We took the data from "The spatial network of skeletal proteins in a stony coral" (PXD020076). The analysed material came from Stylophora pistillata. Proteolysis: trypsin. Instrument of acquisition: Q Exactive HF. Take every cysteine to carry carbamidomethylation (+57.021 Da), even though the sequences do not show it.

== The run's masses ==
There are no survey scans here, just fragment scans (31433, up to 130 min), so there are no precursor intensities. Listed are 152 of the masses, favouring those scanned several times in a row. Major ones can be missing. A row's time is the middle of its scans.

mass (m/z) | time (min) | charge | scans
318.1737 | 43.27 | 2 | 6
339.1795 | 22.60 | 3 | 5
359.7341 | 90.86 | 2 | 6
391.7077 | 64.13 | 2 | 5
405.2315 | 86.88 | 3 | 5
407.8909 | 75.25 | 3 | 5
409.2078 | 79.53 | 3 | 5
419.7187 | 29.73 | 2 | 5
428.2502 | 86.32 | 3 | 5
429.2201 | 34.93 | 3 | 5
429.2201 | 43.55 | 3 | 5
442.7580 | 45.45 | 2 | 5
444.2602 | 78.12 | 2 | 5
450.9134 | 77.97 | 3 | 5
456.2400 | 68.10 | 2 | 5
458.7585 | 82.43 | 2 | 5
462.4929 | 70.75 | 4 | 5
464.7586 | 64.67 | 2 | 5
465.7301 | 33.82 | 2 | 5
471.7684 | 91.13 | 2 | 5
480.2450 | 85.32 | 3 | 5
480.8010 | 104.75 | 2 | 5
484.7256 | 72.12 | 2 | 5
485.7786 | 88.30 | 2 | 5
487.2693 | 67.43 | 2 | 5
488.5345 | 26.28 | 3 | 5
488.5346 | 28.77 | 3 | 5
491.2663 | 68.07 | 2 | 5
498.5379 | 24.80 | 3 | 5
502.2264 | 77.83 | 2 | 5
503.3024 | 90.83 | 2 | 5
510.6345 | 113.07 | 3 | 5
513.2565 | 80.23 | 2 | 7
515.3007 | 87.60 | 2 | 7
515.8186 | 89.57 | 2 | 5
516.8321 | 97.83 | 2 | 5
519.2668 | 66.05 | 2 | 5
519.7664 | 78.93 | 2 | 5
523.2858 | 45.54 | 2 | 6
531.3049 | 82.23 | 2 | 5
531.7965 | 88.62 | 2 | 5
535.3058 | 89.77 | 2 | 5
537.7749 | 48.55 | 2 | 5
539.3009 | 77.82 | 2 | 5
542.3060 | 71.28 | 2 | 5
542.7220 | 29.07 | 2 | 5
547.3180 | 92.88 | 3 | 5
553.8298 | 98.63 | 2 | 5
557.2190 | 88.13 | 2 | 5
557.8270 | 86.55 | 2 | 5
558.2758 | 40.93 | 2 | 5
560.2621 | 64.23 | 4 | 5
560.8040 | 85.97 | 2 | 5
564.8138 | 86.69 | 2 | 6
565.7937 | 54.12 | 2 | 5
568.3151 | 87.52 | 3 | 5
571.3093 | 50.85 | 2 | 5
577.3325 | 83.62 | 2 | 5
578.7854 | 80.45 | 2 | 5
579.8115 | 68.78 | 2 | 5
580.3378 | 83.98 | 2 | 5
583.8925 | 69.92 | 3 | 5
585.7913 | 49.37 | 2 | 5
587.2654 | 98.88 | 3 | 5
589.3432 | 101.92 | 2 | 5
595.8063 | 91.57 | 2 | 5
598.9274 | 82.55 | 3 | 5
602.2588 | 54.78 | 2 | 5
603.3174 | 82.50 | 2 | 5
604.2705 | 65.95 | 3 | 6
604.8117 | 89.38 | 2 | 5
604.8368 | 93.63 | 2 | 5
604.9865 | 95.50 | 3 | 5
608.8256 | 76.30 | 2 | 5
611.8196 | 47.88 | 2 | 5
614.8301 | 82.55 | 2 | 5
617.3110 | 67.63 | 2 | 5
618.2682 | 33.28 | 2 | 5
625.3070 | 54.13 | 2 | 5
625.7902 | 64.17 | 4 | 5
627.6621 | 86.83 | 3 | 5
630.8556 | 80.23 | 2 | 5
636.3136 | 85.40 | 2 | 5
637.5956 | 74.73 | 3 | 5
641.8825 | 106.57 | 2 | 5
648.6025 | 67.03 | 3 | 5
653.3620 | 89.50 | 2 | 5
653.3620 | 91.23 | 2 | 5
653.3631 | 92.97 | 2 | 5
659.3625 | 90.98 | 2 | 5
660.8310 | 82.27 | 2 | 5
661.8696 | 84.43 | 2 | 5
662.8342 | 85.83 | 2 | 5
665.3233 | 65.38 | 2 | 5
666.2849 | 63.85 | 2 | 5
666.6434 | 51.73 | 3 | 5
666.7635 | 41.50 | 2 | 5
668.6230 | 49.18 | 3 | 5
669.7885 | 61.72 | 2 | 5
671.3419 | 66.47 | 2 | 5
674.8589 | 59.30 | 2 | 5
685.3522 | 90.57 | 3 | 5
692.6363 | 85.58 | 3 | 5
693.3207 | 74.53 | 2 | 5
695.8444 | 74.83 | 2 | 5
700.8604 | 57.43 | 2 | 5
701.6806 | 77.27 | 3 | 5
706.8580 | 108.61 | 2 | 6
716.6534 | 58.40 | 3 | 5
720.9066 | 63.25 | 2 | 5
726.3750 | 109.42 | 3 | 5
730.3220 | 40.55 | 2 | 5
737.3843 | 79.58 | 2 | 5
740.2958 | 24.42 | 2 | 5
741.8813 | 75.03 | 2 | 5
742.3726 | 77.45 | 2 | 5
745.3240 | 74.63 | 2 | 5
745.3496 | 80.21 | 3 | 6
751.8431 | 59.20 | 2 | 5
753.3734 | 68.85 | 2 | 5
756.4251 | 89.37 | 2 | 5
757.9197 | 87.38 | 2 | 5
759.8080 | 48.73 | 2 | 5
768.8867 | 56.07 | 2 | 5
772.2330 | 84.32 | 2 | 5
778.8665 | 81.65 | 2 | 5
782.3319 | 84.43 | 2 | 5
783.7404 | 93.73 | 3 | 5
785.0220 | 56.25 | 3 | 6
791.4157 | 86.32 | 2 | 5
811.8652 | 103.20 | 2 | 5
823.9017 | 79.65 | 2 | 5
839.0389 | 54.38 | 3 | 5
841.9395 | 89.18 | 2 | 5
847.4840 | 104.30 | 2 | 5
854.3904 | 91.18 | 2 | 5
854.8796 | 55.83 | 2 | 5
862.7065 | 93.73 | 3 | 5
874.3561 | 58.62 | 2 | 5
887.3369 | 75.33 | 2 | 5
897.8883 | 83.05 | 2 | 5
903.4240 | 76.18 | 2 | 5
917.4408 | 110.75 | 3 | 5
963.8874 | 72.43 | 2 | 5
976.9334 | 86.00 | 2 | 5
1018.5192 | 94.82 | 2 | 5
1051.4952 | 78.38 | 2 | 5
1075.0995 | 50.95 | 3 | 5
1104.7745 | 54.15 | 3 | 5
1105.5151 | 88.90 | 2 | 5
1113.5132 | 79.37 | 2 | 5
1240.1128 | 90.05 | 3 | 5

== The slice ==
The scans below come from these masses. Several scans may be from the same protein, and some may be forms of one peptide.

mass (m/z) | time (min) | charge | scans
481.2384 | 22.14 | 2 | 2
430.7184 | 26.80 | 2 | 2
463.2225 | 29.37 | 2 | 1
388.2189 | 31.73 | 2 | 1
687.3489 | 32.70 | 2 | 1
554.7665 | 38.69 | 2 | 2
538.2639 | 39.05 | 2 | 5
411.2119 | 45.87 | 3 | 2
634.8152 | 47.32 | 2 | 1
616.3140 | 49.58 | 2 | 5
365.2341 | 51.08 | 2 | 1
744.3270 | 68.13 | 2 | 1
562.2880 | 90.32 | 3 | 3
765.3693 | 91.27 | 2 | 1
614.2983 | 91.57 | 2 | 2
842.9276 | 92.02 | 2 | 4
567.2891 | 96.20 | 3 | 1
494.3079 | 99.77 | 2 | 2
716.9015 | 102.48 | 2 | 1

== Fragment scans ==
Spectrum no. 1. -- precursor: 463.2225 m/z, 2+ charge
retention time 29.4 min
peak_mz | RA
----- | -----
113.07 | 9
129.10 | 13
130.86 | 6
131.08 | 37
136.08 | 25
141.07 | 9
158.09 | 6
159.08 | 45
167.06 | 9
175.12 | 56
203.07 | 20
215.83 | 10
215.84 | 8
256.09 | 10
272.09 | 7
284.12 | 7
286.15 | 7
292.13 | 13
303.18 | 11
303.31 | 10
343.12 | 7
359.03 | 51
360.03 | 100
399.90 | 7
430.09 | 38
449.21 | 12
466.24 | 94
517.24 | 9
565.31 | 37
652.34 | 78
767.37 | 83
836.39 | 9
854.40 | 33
Best candidate: ASDSVYQR (secure)
Peak identities: 175.12 = y(1) | 303.18 = y(2) | 466.24 = y(3) | 565.31 = y(4) | 652.34 = y(5) | 767.37 = y(6) | 854.40 = y(7) | 159.08 = b(2) | 158.09 = y(1)-NH3 | 286.15 = y(2)-NH3 | 449.21 = y(3)-NH3 | 836.39 = y(7)-H2O | 141.07 = b(2)-H2O | 256.09 = b(3)-H2O | 343.12 = b(4)-H2O | 131.08 = a(2) | 203.07 = int. SD | 292.13 = int. YQ | 136.08 = Y immonium

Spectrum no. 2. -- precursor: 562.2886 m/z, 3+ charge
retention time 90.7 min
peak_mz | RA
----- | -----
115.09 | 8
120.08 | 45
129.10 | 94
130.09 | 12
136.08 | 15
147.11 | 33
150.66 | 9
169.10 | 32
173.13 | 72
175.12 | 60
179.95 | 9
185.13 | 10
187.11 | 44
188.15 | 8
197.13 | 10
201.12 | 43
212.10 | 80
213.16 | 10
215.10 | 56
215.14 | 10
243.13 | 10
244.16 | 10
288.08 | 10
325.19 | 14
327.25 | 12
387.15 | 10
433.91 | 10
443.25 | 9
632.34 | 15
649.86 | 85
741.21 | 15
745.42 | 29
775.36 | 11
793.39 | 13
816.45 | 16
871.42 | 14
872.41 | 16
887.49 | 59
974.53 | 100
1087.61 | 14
Best candidate: VDGN(+0.98)PNLSAALEEAKR (probable)
Peak identities: 175.12 = y(1) | 632.34 = y(5) | 745.42 = y(6) | 816.45 = y(7) | 887.49 = y(8) | 974.53 = y(9) | 1087.61 = y(10) | 649.86 = y(12)^2+ | 793.39 = y(15)^2+ | 215.10 = b(2) | 387.15 = b(4) | 187.11 = a(2) | 173.13 = int. LS-CO | 185.13 = int. AL | 201.12 = int. LS | 212.10 = int. PN | 215.14 = int. LE-CO | 243.13 = int. LE | 288.08 = int. DGN(+0.98) | 325.19 = int. PNL

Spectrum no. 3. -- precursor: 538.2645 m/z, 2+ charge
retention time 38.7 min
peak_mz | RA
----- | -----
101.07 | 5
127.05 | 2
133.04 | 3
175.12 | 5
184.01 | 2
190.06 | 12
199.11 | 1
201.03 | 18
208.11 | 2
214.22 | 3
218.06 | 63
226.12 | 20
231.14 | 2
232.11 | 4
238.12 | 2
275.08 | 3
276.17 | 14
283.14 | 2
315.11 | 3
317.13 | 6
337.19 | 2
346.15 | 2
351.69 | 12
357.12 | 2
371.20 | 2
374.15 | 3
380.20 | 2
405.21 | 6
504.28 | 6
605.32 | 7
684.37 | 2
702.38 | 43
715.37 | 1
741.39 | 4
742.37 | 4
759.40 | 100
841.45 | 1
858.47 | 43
Best candidate: GCVGPTVETR (secure)
Peak identities: 175.12 = y(1) | 276.17 = y(2) | 405.21 = y(3) | 504.28 = y(4) | 605.32 = y(5) | 702.38 = y(6) | 351.69 = y(6)^2+ | 759.40 = y(7) | 380.20 = y(7)^2+ | 858.47 = y(8) | 218.06 = b(2) | 317.13 = b(3) | 374.15 = b(4) | 684.37 = y(6)-H2O | 741.39 = y(7)-H2O | 742.37 = y(7)-NH3 | 371.20 = y(7)-H2O^2+ | 841.45 = y(8)-NH3 | 190.06 = a(2) | 346.15 = a(4) | 199.11 = int. PT | 133.04 = C(cam) immonium

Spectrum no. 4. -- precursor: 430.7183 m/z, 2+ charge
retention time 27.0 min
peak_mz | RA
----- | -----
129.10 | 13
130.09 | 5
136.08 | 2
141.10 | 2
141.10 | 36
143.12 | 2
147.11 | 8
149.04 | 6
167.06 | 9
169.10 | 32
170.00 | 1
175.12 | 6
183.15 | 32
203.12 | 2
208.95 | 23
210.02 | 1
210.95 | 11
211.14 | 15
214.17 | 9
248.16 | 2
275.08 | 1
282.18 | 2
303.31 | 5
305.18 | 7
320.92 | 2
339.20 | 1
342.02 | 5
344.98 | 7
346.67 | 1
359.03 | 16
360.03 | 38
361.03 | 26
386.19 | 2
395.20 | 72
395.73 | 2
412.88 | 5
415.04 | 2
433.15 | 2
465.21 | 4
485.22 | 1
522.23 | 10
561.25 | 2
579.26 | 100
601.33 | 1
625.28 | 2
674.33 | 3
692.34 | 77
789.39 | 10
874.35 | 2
Best candidate: APLGGCGTK (secure)
Peak identities: 147.11 = y(1) | 248.16 = y(2) | 305.18 = y(3) | 465.21 = y(4) | 522.23 = y(5) | 579.26 = y(6) | 692.34 = y(7) | 346.67 = y(7)^2+ | 789.39 = y(8) | 395.20 = y(8)^2+ | 169.10 = b(2) | 282.18 = b(3) | 339.20 = b(4) | 129.10 = y(1)-H2O | 130.09 = y(1)-NH3 | 561.25 = y(6)-H2O | 674.33 = y(7)-H2O | 386.19 = y(8)-H2O^2+ | 141.10 = a(2) | 183.15 = int. PL-CO | 211.14 = int. PL | 275.08 = int. GGC | 485.22 = int. PLGGC

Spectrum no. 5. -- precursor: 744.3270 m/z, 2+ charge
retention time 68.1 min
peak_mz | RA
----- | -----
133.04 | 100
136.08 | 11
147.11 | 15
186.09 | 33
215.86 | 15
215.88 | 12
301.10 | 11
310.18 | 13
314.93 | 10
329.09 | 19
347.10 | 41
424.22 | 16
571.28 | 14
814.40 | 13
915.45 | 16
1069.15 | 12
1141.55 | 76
Best candidate: EGCPETNYLNYK (secure)
Peak identities: 147.11 = y(1) | 310.18 = y(2) | 424.22 = y(3) | 915.45 = y(7) | 1141.55 = y(9) | 571.28 = y(9)^2+ | 347.10 = b(3) | 329.09 = b(3)-H2O | 133.04 = C(cam) immonium | 136.08 = Y immonium

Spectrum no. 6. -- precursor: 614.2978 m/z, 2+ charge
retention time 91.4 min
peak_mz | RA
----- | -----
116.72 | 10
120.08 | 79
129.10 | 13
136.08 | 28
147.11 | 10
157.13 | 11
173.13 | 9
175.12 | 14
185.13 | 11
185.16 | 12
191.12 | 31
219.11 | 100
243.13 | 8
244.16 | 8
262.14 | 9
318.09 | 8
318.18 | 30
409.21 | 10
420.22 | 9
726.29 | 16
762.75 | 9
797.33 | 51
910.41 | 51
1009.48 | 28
Best candidate: FAVLASDDFDK (secure)
Peak identities: 147.11 = y(1) | 262.14 = y(2) | 409.21 = y(3) | 726.29 = y(6) | 797.33 = y(7) | 910.41 = y(8) | 1009.48 = y(9) | 219.11 = b(2) | 318.18 = b(3) | 129.10 = y(1)-H2O | 191.12 = a(2) | 157.13 = int. LA-CO | 185.13 = int. LA | 318.09 = int. SDD | 120.08 = F immonium

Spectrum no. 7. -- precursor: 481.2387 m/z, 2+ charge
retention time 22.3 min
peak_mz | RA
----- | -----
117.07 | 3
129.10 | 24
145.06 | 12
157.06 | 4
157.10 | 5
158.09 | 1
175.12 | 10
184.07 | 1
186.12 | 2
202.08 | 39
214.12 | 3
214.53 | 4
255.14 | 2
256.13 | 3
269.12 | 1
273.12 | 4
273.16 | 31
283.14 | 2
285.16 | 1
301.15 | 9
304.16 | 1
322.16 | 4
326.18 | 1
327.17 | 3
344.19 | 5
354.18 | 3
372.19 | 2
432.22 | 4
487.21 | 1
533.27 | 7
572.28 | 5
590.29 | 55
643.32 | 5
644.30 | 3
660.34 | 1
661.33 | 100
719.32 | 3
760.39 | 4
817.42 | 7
Best candidate: SGGVAGTQER (secure)
Peak identities: 175.12 = y(1) | 304.16 = y(2) | 432.22 = y(3) | 533.27 = y(4) | 590.29 = y(5) | 661.33 = y(6) | 760.39 = y(7) | 817.42 = y(8) | 145.06 = b(2) | 202.08 = b(3) | 301.15 = b(4) | 372.19 = b(5) | 158.09 = y(1)-NH3 | 572.28 = y(5)-H2O | 643.32 = y(6)-H2O | 644.30 = y(6)-NH3 | 322.16 = y(6)-H2O^2+ | 184.07 = b(3)-H2O | 283.14 = b(4)-H2O | 354.18 = b(5)-H2O | 117.07 = a(2) | 273.16 = a(4) | 344.19 = a(5) | 129.10 = int. GV-CO | 157.10 = int. GV | 214.12 = int. GGV | 285.16 = int. GGVA

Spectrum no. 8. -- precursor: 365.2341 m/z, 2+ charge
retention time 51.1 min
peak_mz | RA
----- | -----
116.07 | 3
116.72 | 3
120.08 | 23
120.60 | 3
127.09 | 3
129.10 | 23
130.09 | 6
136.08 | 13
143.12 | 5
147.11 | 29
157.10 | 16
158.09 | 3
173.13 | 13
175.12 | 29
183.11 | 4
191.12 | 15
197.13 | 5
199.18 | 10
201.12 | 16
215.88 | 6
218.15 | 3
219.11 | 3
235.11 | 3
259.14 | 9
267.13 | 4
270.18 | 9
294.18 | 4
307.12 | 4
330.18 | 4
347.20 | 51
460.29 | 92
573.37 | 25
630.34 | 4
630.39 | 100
Best candidate: VGILATR (probable)
Peak identities: 175.12 = y(1) | 347.20 = y(3) | 460.29 = y(4) | 573.37 = y(5) | 630.39 = y(6) | 157.10 = b(2) | 270.18 = b(3) | 158.09 = y(1)-NH3 | 259.14 = y(2)-NH3 | 330.18 = y(3)-NH3 | 129.10 = a(2)

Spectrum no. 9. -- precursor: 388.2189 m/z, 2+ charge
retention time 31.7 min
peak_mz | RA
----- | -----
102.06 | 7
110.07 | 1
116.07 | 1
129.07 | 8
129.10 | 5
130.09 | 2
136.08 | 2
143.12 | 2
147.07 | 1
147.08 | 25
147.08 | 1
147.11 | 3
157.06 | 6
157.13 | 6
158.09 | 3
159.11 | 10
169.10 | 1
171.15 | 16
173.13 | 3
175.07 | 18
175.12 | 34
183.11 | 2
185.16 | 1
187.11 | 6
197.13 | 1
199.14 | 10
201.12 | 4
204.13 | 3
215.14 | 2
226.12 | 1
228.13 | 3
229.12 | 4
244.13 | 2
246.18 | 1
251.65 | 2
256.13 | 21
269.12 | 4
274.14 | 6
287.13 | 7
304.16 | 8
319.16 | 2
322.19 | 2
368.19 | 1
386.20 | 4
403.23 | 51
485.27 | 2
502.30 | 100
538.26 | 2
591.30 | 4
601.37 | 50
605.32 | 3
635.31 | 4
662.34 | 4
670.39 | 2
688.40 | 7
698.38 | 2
Best candidate: SSVVVER (secure)
Peak identities: 175.12 = y(1) | 304.16 = y(2) | 403.23 = y(3) | 502.30 = y(4) | 251.65 = y(4)^2+ | 601.37 = y(5) | 688.40 = y(6) | 175.07 = b(2) | 274.14 = b(3) | 158.09 = y(1)-NH3 | 287.13 = y(2)-NH3 | 386.20 = y(3)-NH3 | 485.27 = y(4)-NH3 | 670.39 = y(6)-H2O | 157.06 = b(2)-H2O | 256.13 = b(3)-H2O | 147.08 = a(2) | 159.11 = int. SV-CO | 169.10 = int. SV-H2O | 171.15 = int. VV-CO | 187.11 = int. SV | 199.14 = int. VV | 201.12 = int. VE-CO | 229.12 = int. VE | 102.06 = E immonium

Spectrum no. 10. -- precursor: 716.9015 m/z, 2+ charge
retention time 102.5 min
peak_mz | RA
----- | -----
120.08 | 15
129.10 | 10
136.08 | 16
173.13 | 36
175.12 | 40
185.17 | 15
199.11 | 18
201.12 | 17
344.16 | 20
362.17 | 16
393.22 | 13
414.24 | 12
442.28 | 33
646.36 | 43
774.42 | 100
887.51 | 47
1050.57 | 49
Best candidate: ALPTYIGAPGVAFR (probable)
Peak identities: 175.12 = y(1) | 393.22 = y(3) | 646.36 = y(6) | 774.42 = y(8) | 887.51 = y(9) | 1050.57 = y(10) | 199.11 = int. PT | 344.16 = int. PTY-H2O | 362.17 = int. PTY | 120.08 = F immonium | 136.08 = Y immonium

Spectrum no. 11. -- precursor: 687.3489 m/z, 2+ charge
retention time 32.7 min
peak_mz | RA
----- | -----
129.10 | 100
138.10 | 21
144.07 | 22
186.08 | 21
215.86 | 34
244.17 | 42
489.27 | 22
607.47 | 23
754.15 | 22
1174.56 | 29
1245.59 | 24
Best candidate: KAENVEVDGSTPK (probable)
Peak identities: 244.17 = y(2) | 489.27 = y(5) | 1174.56 = y(11) | 1245.59 = y(12) | 129.10 = y(1)-H2O

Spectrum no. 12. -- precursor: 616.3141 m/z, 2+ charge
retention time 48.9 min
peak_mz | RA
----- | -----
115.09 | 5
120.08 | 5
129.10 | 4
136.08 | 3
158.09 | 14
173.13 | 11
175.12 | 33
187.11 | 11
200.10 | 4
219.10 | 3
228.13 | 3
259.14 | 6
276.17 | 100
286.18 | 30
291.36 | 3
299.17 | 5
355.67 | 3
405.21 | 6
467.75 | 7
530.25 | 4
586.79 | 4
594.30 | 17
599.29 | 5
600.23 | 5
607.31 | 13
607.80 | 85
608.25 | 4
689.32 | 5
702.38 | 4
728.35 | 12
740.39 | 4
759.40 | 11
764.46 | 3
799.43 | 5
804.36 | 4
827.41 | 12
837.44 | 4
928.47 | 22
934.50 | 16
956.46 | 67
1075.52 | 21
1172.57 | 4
Relative to scan 3, the neutral mass is about 156.10 Da heavier. The peaks in common include scan 3's y(1), y(2), y(3), y(6) and y(7). Moved by the same mass: scan 3's b(4) to 530.25 (b(5) here).
Best candidate: RGCVGPTVETR (secure)
Peak identities: 175.12 = y(1) | 276.17 = y(2) | 405.21 = y(3) | 702.38 = y(6) | 759.40 = y(7) | 1075.52 = y(10) | 530.25 = b(5) | 728.35 = b(7) | 827.41 = b(8) | 956.46 = b(9) | 158.09 = y(1)-NH3 | 259.14 = y(2)-NH3 | 355.67 = b(7)-H2O^2+ | 799.43 = a(8) | 928.47 = a(9) | 607.31 = prec-H2O^2+ | 607.80 = prec-NH3^2+

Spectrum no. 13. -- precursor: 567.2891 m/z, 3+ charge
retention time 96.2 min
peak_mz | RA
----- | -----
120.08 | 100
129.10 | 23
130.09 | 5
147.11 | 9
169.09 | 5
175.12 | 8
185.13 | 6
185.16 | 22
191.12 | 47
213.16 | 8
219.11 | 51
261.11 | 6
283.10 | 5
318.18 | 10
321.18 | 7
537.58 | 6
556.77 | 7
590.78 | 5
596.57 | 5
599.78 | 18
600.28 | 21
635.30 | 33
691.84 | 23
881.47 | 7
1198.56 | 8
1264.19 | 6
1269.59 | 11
Relative to scan 6, the neutral mass is about 472.26 Da heavier. The peaks in common include scan 6's b(2), b(3) and y(1). Moved by the same mass: that scan's y(3) to 881.47 (y(8) here), y(6) to 1198.56 (y(11) here), y(7) to 1269.59 (y(12) here).
Best candidate: FAVLASDDFDKAVSSK (probable)
Peak identities: 147.11 = y(1) | 321.18 = y(3) | 881.47 = y(8) | 1198.56 = y(11) | 599.78 = y(11)^2+ | 1269.59 = y(12) | 635.30 = y(12)^2+ | 691.84 = y(13)^2+ | 219.11 = b(2) | 318.18 = b(3) | 129.10 = y(1)-H2O | 130.09 = y(1)-NH3 | 191.12 = a(2) | 185.13 = int. LA | 185.16 = int. VL-CO | 213.16 = int. VL | 120.08 = F immonium | 600.28 = y(11)^2+ isotope

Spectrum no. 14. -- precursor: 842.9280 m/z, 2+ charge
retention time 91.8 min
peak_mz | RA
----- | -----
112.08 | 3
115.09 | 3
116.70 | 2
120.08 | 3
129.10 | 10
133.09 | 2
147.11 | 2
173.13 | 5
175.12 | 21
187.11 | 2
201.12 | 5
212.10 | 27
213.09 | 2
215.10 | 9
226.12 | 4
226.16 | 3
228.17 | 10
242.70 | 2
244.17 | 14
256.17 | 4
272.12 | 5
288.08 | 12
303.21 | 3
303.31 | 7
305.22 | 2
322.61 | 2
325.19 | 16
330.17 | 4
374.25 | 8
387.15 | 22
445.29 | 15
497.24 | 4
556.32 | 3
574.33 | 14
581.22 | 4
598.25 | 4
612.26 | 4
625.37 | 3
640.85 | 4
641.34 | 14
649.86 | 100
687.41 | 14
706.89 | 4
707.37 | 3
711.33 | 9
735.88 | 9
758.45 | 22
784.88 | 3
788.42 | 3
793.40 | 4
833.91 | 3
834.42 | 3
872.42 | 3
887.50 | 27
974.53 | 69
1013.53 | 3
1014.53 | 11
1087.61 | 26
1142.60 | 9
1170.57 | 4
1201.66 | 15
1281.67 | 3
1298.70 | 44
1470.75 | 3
The same neutral mass as scan 2, in a different charge state. The peaks in common include that scan's b(2), b(4), y(1), y(8), y(9), y(10), y(12)^2+ and y(15)^2+.
Best candidate: VDGN(+0.98)PNLSAALEEAKR (secure)
Peak identities: 175.12 = y(1) | 303.21 = y(2) | 374.25 = y(3) | 887.50 = y(8) | 974.53 = y(9) | 1087.61 = y(10) | 1201.66 = y(11) | 1298.70 = y(12) | 649.86 = y(12)^2+ | 707.37 = y(13)^2+ | 1470.75 = y(14) | 735.88 = y(14)^2+ | 793.40 = y(15)^2+ | 215.10 = b(2) | 272.12 = b(3) | 387.15 = b(4) | 598.25 = b(6) | 711.33 = b(7) | 1281.67 = y(12)-NH3 | 640.85 = y(12)-H2O^2+ | 641.34 = y(12)-NH3^2+ | 784.88 = y(15)-NH3^2+ | 581.22 = b(6)-NH3 | 187.11 = a(2) | 173.13 = int. LS-CO | 201.12 = int. LS | 212.10 = int. PN | 213.09 = int. N(+0.98)P | 256.17 = int. AAL | 288.08 = int. DGN(+0.98) | 325.19 = int. PNL

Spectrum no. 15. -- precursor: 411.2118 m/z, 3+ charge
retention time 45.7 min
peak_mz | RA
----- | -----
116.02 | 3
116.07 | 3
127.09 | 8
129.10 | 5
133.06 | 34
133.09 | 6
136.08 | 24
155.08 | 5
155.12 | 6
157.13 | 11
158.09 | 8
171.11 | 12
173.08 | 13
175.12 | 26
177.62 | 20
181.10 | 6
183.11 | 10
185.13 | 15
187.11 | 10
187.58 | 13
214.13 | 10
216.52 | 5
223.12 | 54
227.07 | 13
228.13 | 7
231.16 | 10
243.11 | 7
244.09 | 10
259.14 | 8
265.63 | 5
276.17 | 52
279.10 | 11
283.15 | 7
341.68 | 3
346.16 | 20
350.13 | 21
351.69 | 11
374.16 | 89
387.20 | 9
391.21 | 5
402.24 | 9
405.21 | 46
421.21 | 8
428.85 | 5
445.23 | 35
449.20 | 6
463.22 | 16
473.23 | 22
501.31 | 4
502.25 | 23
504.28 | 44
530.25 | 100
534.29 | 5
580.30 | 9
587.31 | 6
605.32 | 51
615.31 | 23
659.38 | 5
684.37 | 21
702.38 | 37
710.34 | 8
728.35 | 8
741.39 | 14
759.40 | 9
The same neutral mass as scan 12, in a different charge state, but 3 min earlier. The peaks in common include that scan's b(5), b(7), y(1), y(2), y(3), y(6) and y(7).
Best candidate: RGCVGPTVETR (secure)
Peak identities: 175.12 = y(1) | 276.17 = y(2) | 405.21 = y(3) | 504.28 = y(4) | 605.32 = y(5) | 702.38 = y(6) | 351.69 = y(6)^2+ | 759.40 = y(7) | 214.13 = b(2) | 374.16 = b(3) | 187.58 = b(3)^2+ | 473.23 = b(4) | 530.25 = b(5) | 265.63 = b(5)^2+ | 728.35 = b(7) | 158.09 = y(1)-NH3 | 259.14 = y(2)-NH3 | 387.20 = y(3)-H2O | 587.31 = y(5)-H2O | 684.37 = y(6)-H2O | 741.39 = y(7)-H2O | 710.34 = b(7)-H2O | 346.16 = a(3) | 445.23 = a(4) | 502.25 = a(5) | 127.09 = int. GP-CO | 155.08 = int. GP

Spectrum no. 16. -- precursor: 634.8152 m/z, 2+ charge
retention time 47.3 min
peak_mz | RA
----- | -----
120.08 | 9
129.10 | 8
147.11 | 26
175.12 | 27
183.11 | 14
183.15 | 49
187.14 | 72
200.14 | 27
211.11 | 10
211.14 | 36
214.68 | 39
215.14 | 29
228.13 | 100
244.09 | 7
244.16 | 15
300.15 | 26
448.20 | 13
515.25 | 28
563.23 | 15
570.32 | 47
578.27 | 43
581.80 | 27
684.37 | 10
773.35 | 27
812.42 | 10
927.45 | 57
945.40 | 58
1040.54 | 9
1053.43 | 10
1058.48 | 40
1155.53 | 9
Best candidate: LPLGDSGNPENR (secure)
Peak identities: 175.12 = y(1) | 515.25 = y(4) | 773.35 = y(7) | 945.40 = y(9) | 1058.48 = y(10) | 1155.53 = y(11) | 578.27 = y(11)^2+ | 211.14 = b(2) | 183.15 = a(2)

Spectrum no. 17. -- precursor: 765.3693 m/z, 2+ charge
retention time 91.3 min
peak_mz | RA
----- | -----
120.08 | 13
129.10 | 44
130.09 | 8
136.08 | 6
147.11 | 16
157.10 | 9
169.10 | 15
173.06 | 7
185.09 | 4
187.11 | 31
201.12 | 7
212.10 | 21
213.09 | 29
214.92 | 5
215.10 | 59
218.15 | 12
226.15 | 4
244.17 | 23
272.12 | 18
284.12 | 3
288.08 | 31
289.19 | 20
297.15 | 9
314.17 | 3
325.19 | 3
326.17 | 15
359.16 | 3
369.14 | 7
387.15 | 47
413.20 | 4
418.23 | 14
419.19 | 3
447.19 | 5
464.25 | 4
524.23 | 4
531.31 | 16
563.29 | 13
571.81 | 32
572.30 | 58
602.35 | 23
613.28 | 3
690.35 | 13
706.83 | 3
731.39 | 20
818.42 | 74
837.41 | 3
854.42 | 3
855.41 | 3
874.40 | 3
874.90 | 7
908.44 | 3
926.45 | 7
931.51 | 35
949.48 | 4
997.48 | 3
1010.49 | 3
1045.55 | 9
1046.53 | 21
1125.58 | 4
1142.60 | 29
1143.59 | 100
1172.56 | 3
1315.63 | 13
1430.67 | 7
Relative to scan 14, the neutral mass is about 155.12 Da lighter. Recurring here: that scan's b(2), b(3) and b(4). Moved by the same mass, divided by the ion's charge: scan 14's y(11) to 1046.53 (y(10) here), y(12) to 1143.59 (y(11) here), y(12)^2+ to 572.30 (y(11)^2+ here), y(14) to 1315.63 (y(13) here).
Best candidate: VDGN(+0.98)PN(+0.98)LSAALEEAK (secure)
Peak identities: 147.11 = y(1) | 218.15 = y(2) | 731.39 = y(7) | 818.42 = y(8) | 931.51 = y(9) | 1046.53 = y(10) | 1143.59 = y(11) | 572.30 = y(11)^2+ | 1315.63 = y(13) | 1430.67 = y(14) | 215.10 = b(2) | 272.12 = b(3) | 387.15 = b(4) | 129.10 = y(1)-H2O | 130.09 = y(1)-NH3 | 201.12 = y(2)-NH3 | 1125.58 = y(11)-H2O | 563.29 = y(11)-H2O^2+ | 706.83 = y(14)-H2O^2+ | 369.14 = b(4)-H2O | 187.11 = a(2) | 359.16 = a(4) | 173.06 = int. DG | 185.09 = int. N(+0.98)P-CO | 213.09 = int. N(+0.98)P | 288.08 = int. DGN(+0.98) | 314.17 = int. ALE | 326.17 = int. PN(+0.98)L | 413.20 = int. PN(+0.98)LS

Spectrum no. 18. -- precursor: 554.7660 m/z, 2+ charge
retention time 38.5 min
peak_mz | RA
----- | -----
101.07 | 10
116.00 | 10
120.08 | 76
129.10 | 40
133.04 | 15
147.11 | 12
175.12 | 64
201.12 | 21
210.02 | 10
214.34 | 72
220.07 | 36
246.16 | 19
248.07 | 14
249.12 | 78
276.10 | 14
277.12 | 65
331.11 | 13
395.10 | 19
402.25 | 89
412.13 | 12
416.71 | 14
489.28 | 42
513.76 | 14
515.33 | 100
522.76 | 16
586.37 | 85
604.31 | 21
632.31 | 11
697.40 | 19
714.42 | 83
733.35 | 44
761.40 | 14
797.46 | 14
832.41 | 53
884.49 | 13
Best candidate: CSM(+15.99)QAIGVAR (secure)
Peak identities: 175.12 = y(1) | 246.16 = y(2) | 402.25 = y(4) | 515.33 = y(5) | 586.37 = y(6) | 714.42 = y(7) | 248.07 = b(2) | 395.10 = b(3) | 697.40 = y(7)-NH3 | 797.46 = y(8)-CH4SO | 884.49 = y(9)-CH4SO | 331.11 = b(3)-CH4SO | 133.04 = a(1) | 220.07 = a(2) | 522.76 = prec-CH4SO^2+ | 276.10 = int. M(+15.99)Q | 101.07 = Q immonium

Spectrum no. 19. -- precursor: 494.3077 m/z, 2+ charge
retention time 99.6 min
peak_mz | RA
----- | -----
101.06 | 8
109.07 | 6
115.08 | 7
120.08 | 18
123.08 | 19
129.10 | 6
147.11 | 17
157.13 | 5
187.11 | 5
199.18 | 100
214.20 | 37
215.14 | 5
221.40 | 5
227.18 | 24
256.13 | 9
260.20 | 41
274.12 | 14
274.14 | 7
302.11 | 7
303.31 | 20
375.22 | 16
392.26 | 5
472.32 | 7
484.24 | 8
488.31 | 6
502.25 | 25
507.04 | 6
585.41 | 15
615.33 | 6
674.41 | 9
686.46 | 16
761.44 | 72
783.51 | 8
Best candidate: LLSSVLDIK (secure)
Peak identities: 147.11 = y(1) | 260.20 = y(2) | 375.22 = y(3) | 488.31 = y(4) | 674.41 = y(6) | 761.44 = y(7) | 227.18 = b(2) | 129.10 = y(1)-H2O | 199.18 = a(2) | 187.11 = int. SV | 256.13 = int. SSV-H2O | 274.14 = int. SSV

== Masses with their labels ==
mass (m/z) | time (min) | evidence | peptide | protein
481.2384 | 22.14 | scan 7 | SGGVAGTQER | Thrombospondin-like protein (M1TA62)
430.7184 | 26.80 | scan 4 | APLGGCGTK | ZP2
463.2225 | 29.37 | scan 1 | ASDSVYQR | ZP2
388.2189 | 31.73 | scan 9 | SSVVVER | PTPRD
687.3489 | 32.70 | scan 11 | KAENVEVDGSTPK | PPIB
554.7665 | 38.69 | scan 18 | CSM(+15.99)QAIGVAR | a variant or close relative of PTPRD
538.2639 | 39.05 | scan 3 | GCVGPTVETR | Thrombospondin-like protein (M1TA62)
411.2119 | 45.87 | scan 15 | RGCVGPTVETR | Thrombospondin-like protein (M1TA62)
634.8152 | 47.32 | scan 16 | LPLGDSGNPENR | Col6a4
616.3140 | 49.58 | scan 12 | RGCVGPTVETR | Thrombospondin-like protein (M1TA62)
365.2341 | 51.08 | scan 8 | VGILATR | Gpr125
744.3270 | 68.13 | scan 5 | EGCPETNYLNYK | ZP2
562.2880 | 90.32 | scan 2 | VDGN(+0.98)PNLSAALEEAKR | Thrombospondin-like protein (M1TA62)
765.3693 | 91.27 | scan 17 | VDGN(+0.98)PN(+0.98)LSAALEEAK | Thrombospondin-like protein (M1TA62)
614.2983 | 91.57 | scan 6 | FAVLASDDFDK | GPC1
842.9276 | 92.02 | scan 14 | VDGN(+0.98)PNLSAALEEAKR | Thrombospondin-like protein (M1TA62)
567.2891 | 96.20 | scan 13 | FAVLASDDFDKAVSSK | GPC1
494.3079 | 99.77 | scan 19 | LLSSVLDIK | Gpr125
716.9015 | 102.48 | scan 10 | ALPTYIGAPGVAFR | Col6a4

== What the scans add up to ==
- Scans 1, 4 and 5: 3 peptides of Zona pellucida sperm-binding protein 2 (ZP2, A0A2B4RGS2). These scans cover residues 82-90 and 226-245 of its 353 residues.
- Scans 2, 3, 7, 12, 14, 15 and 17: 5 peptides of Thrombospondin-like protein (M1TA62). These scans cover residues 62-77, 189-198 and 207-217 of its 279 residues.
- Scans 6 and 13: 2 peptides of Glypican-1 (GPC1, A0A2B4SDA6). These scans cover residues 75-90 of its 373 residues.
- Scans 8 and 19: 2 peptides of Putative G-protein coupled receptor 125 (Gpr125, A0A2B4SEU7). These scans cover residues 122-130 and 332-338 of its 1515 residues.
- Scans 9 and 18: 2 peptides of Receptor-type tyrosine-protein phosphatase delta (PTPRD, A0A2B4RB88) or of its close relatives.
- Scans 10 and 16: 2 peptides of Collagen alpha-4(VI) chain (Col6a4, A0A2B4RH85). These scans cover residues 521-534 and 1739-1750 of its 7642 residues.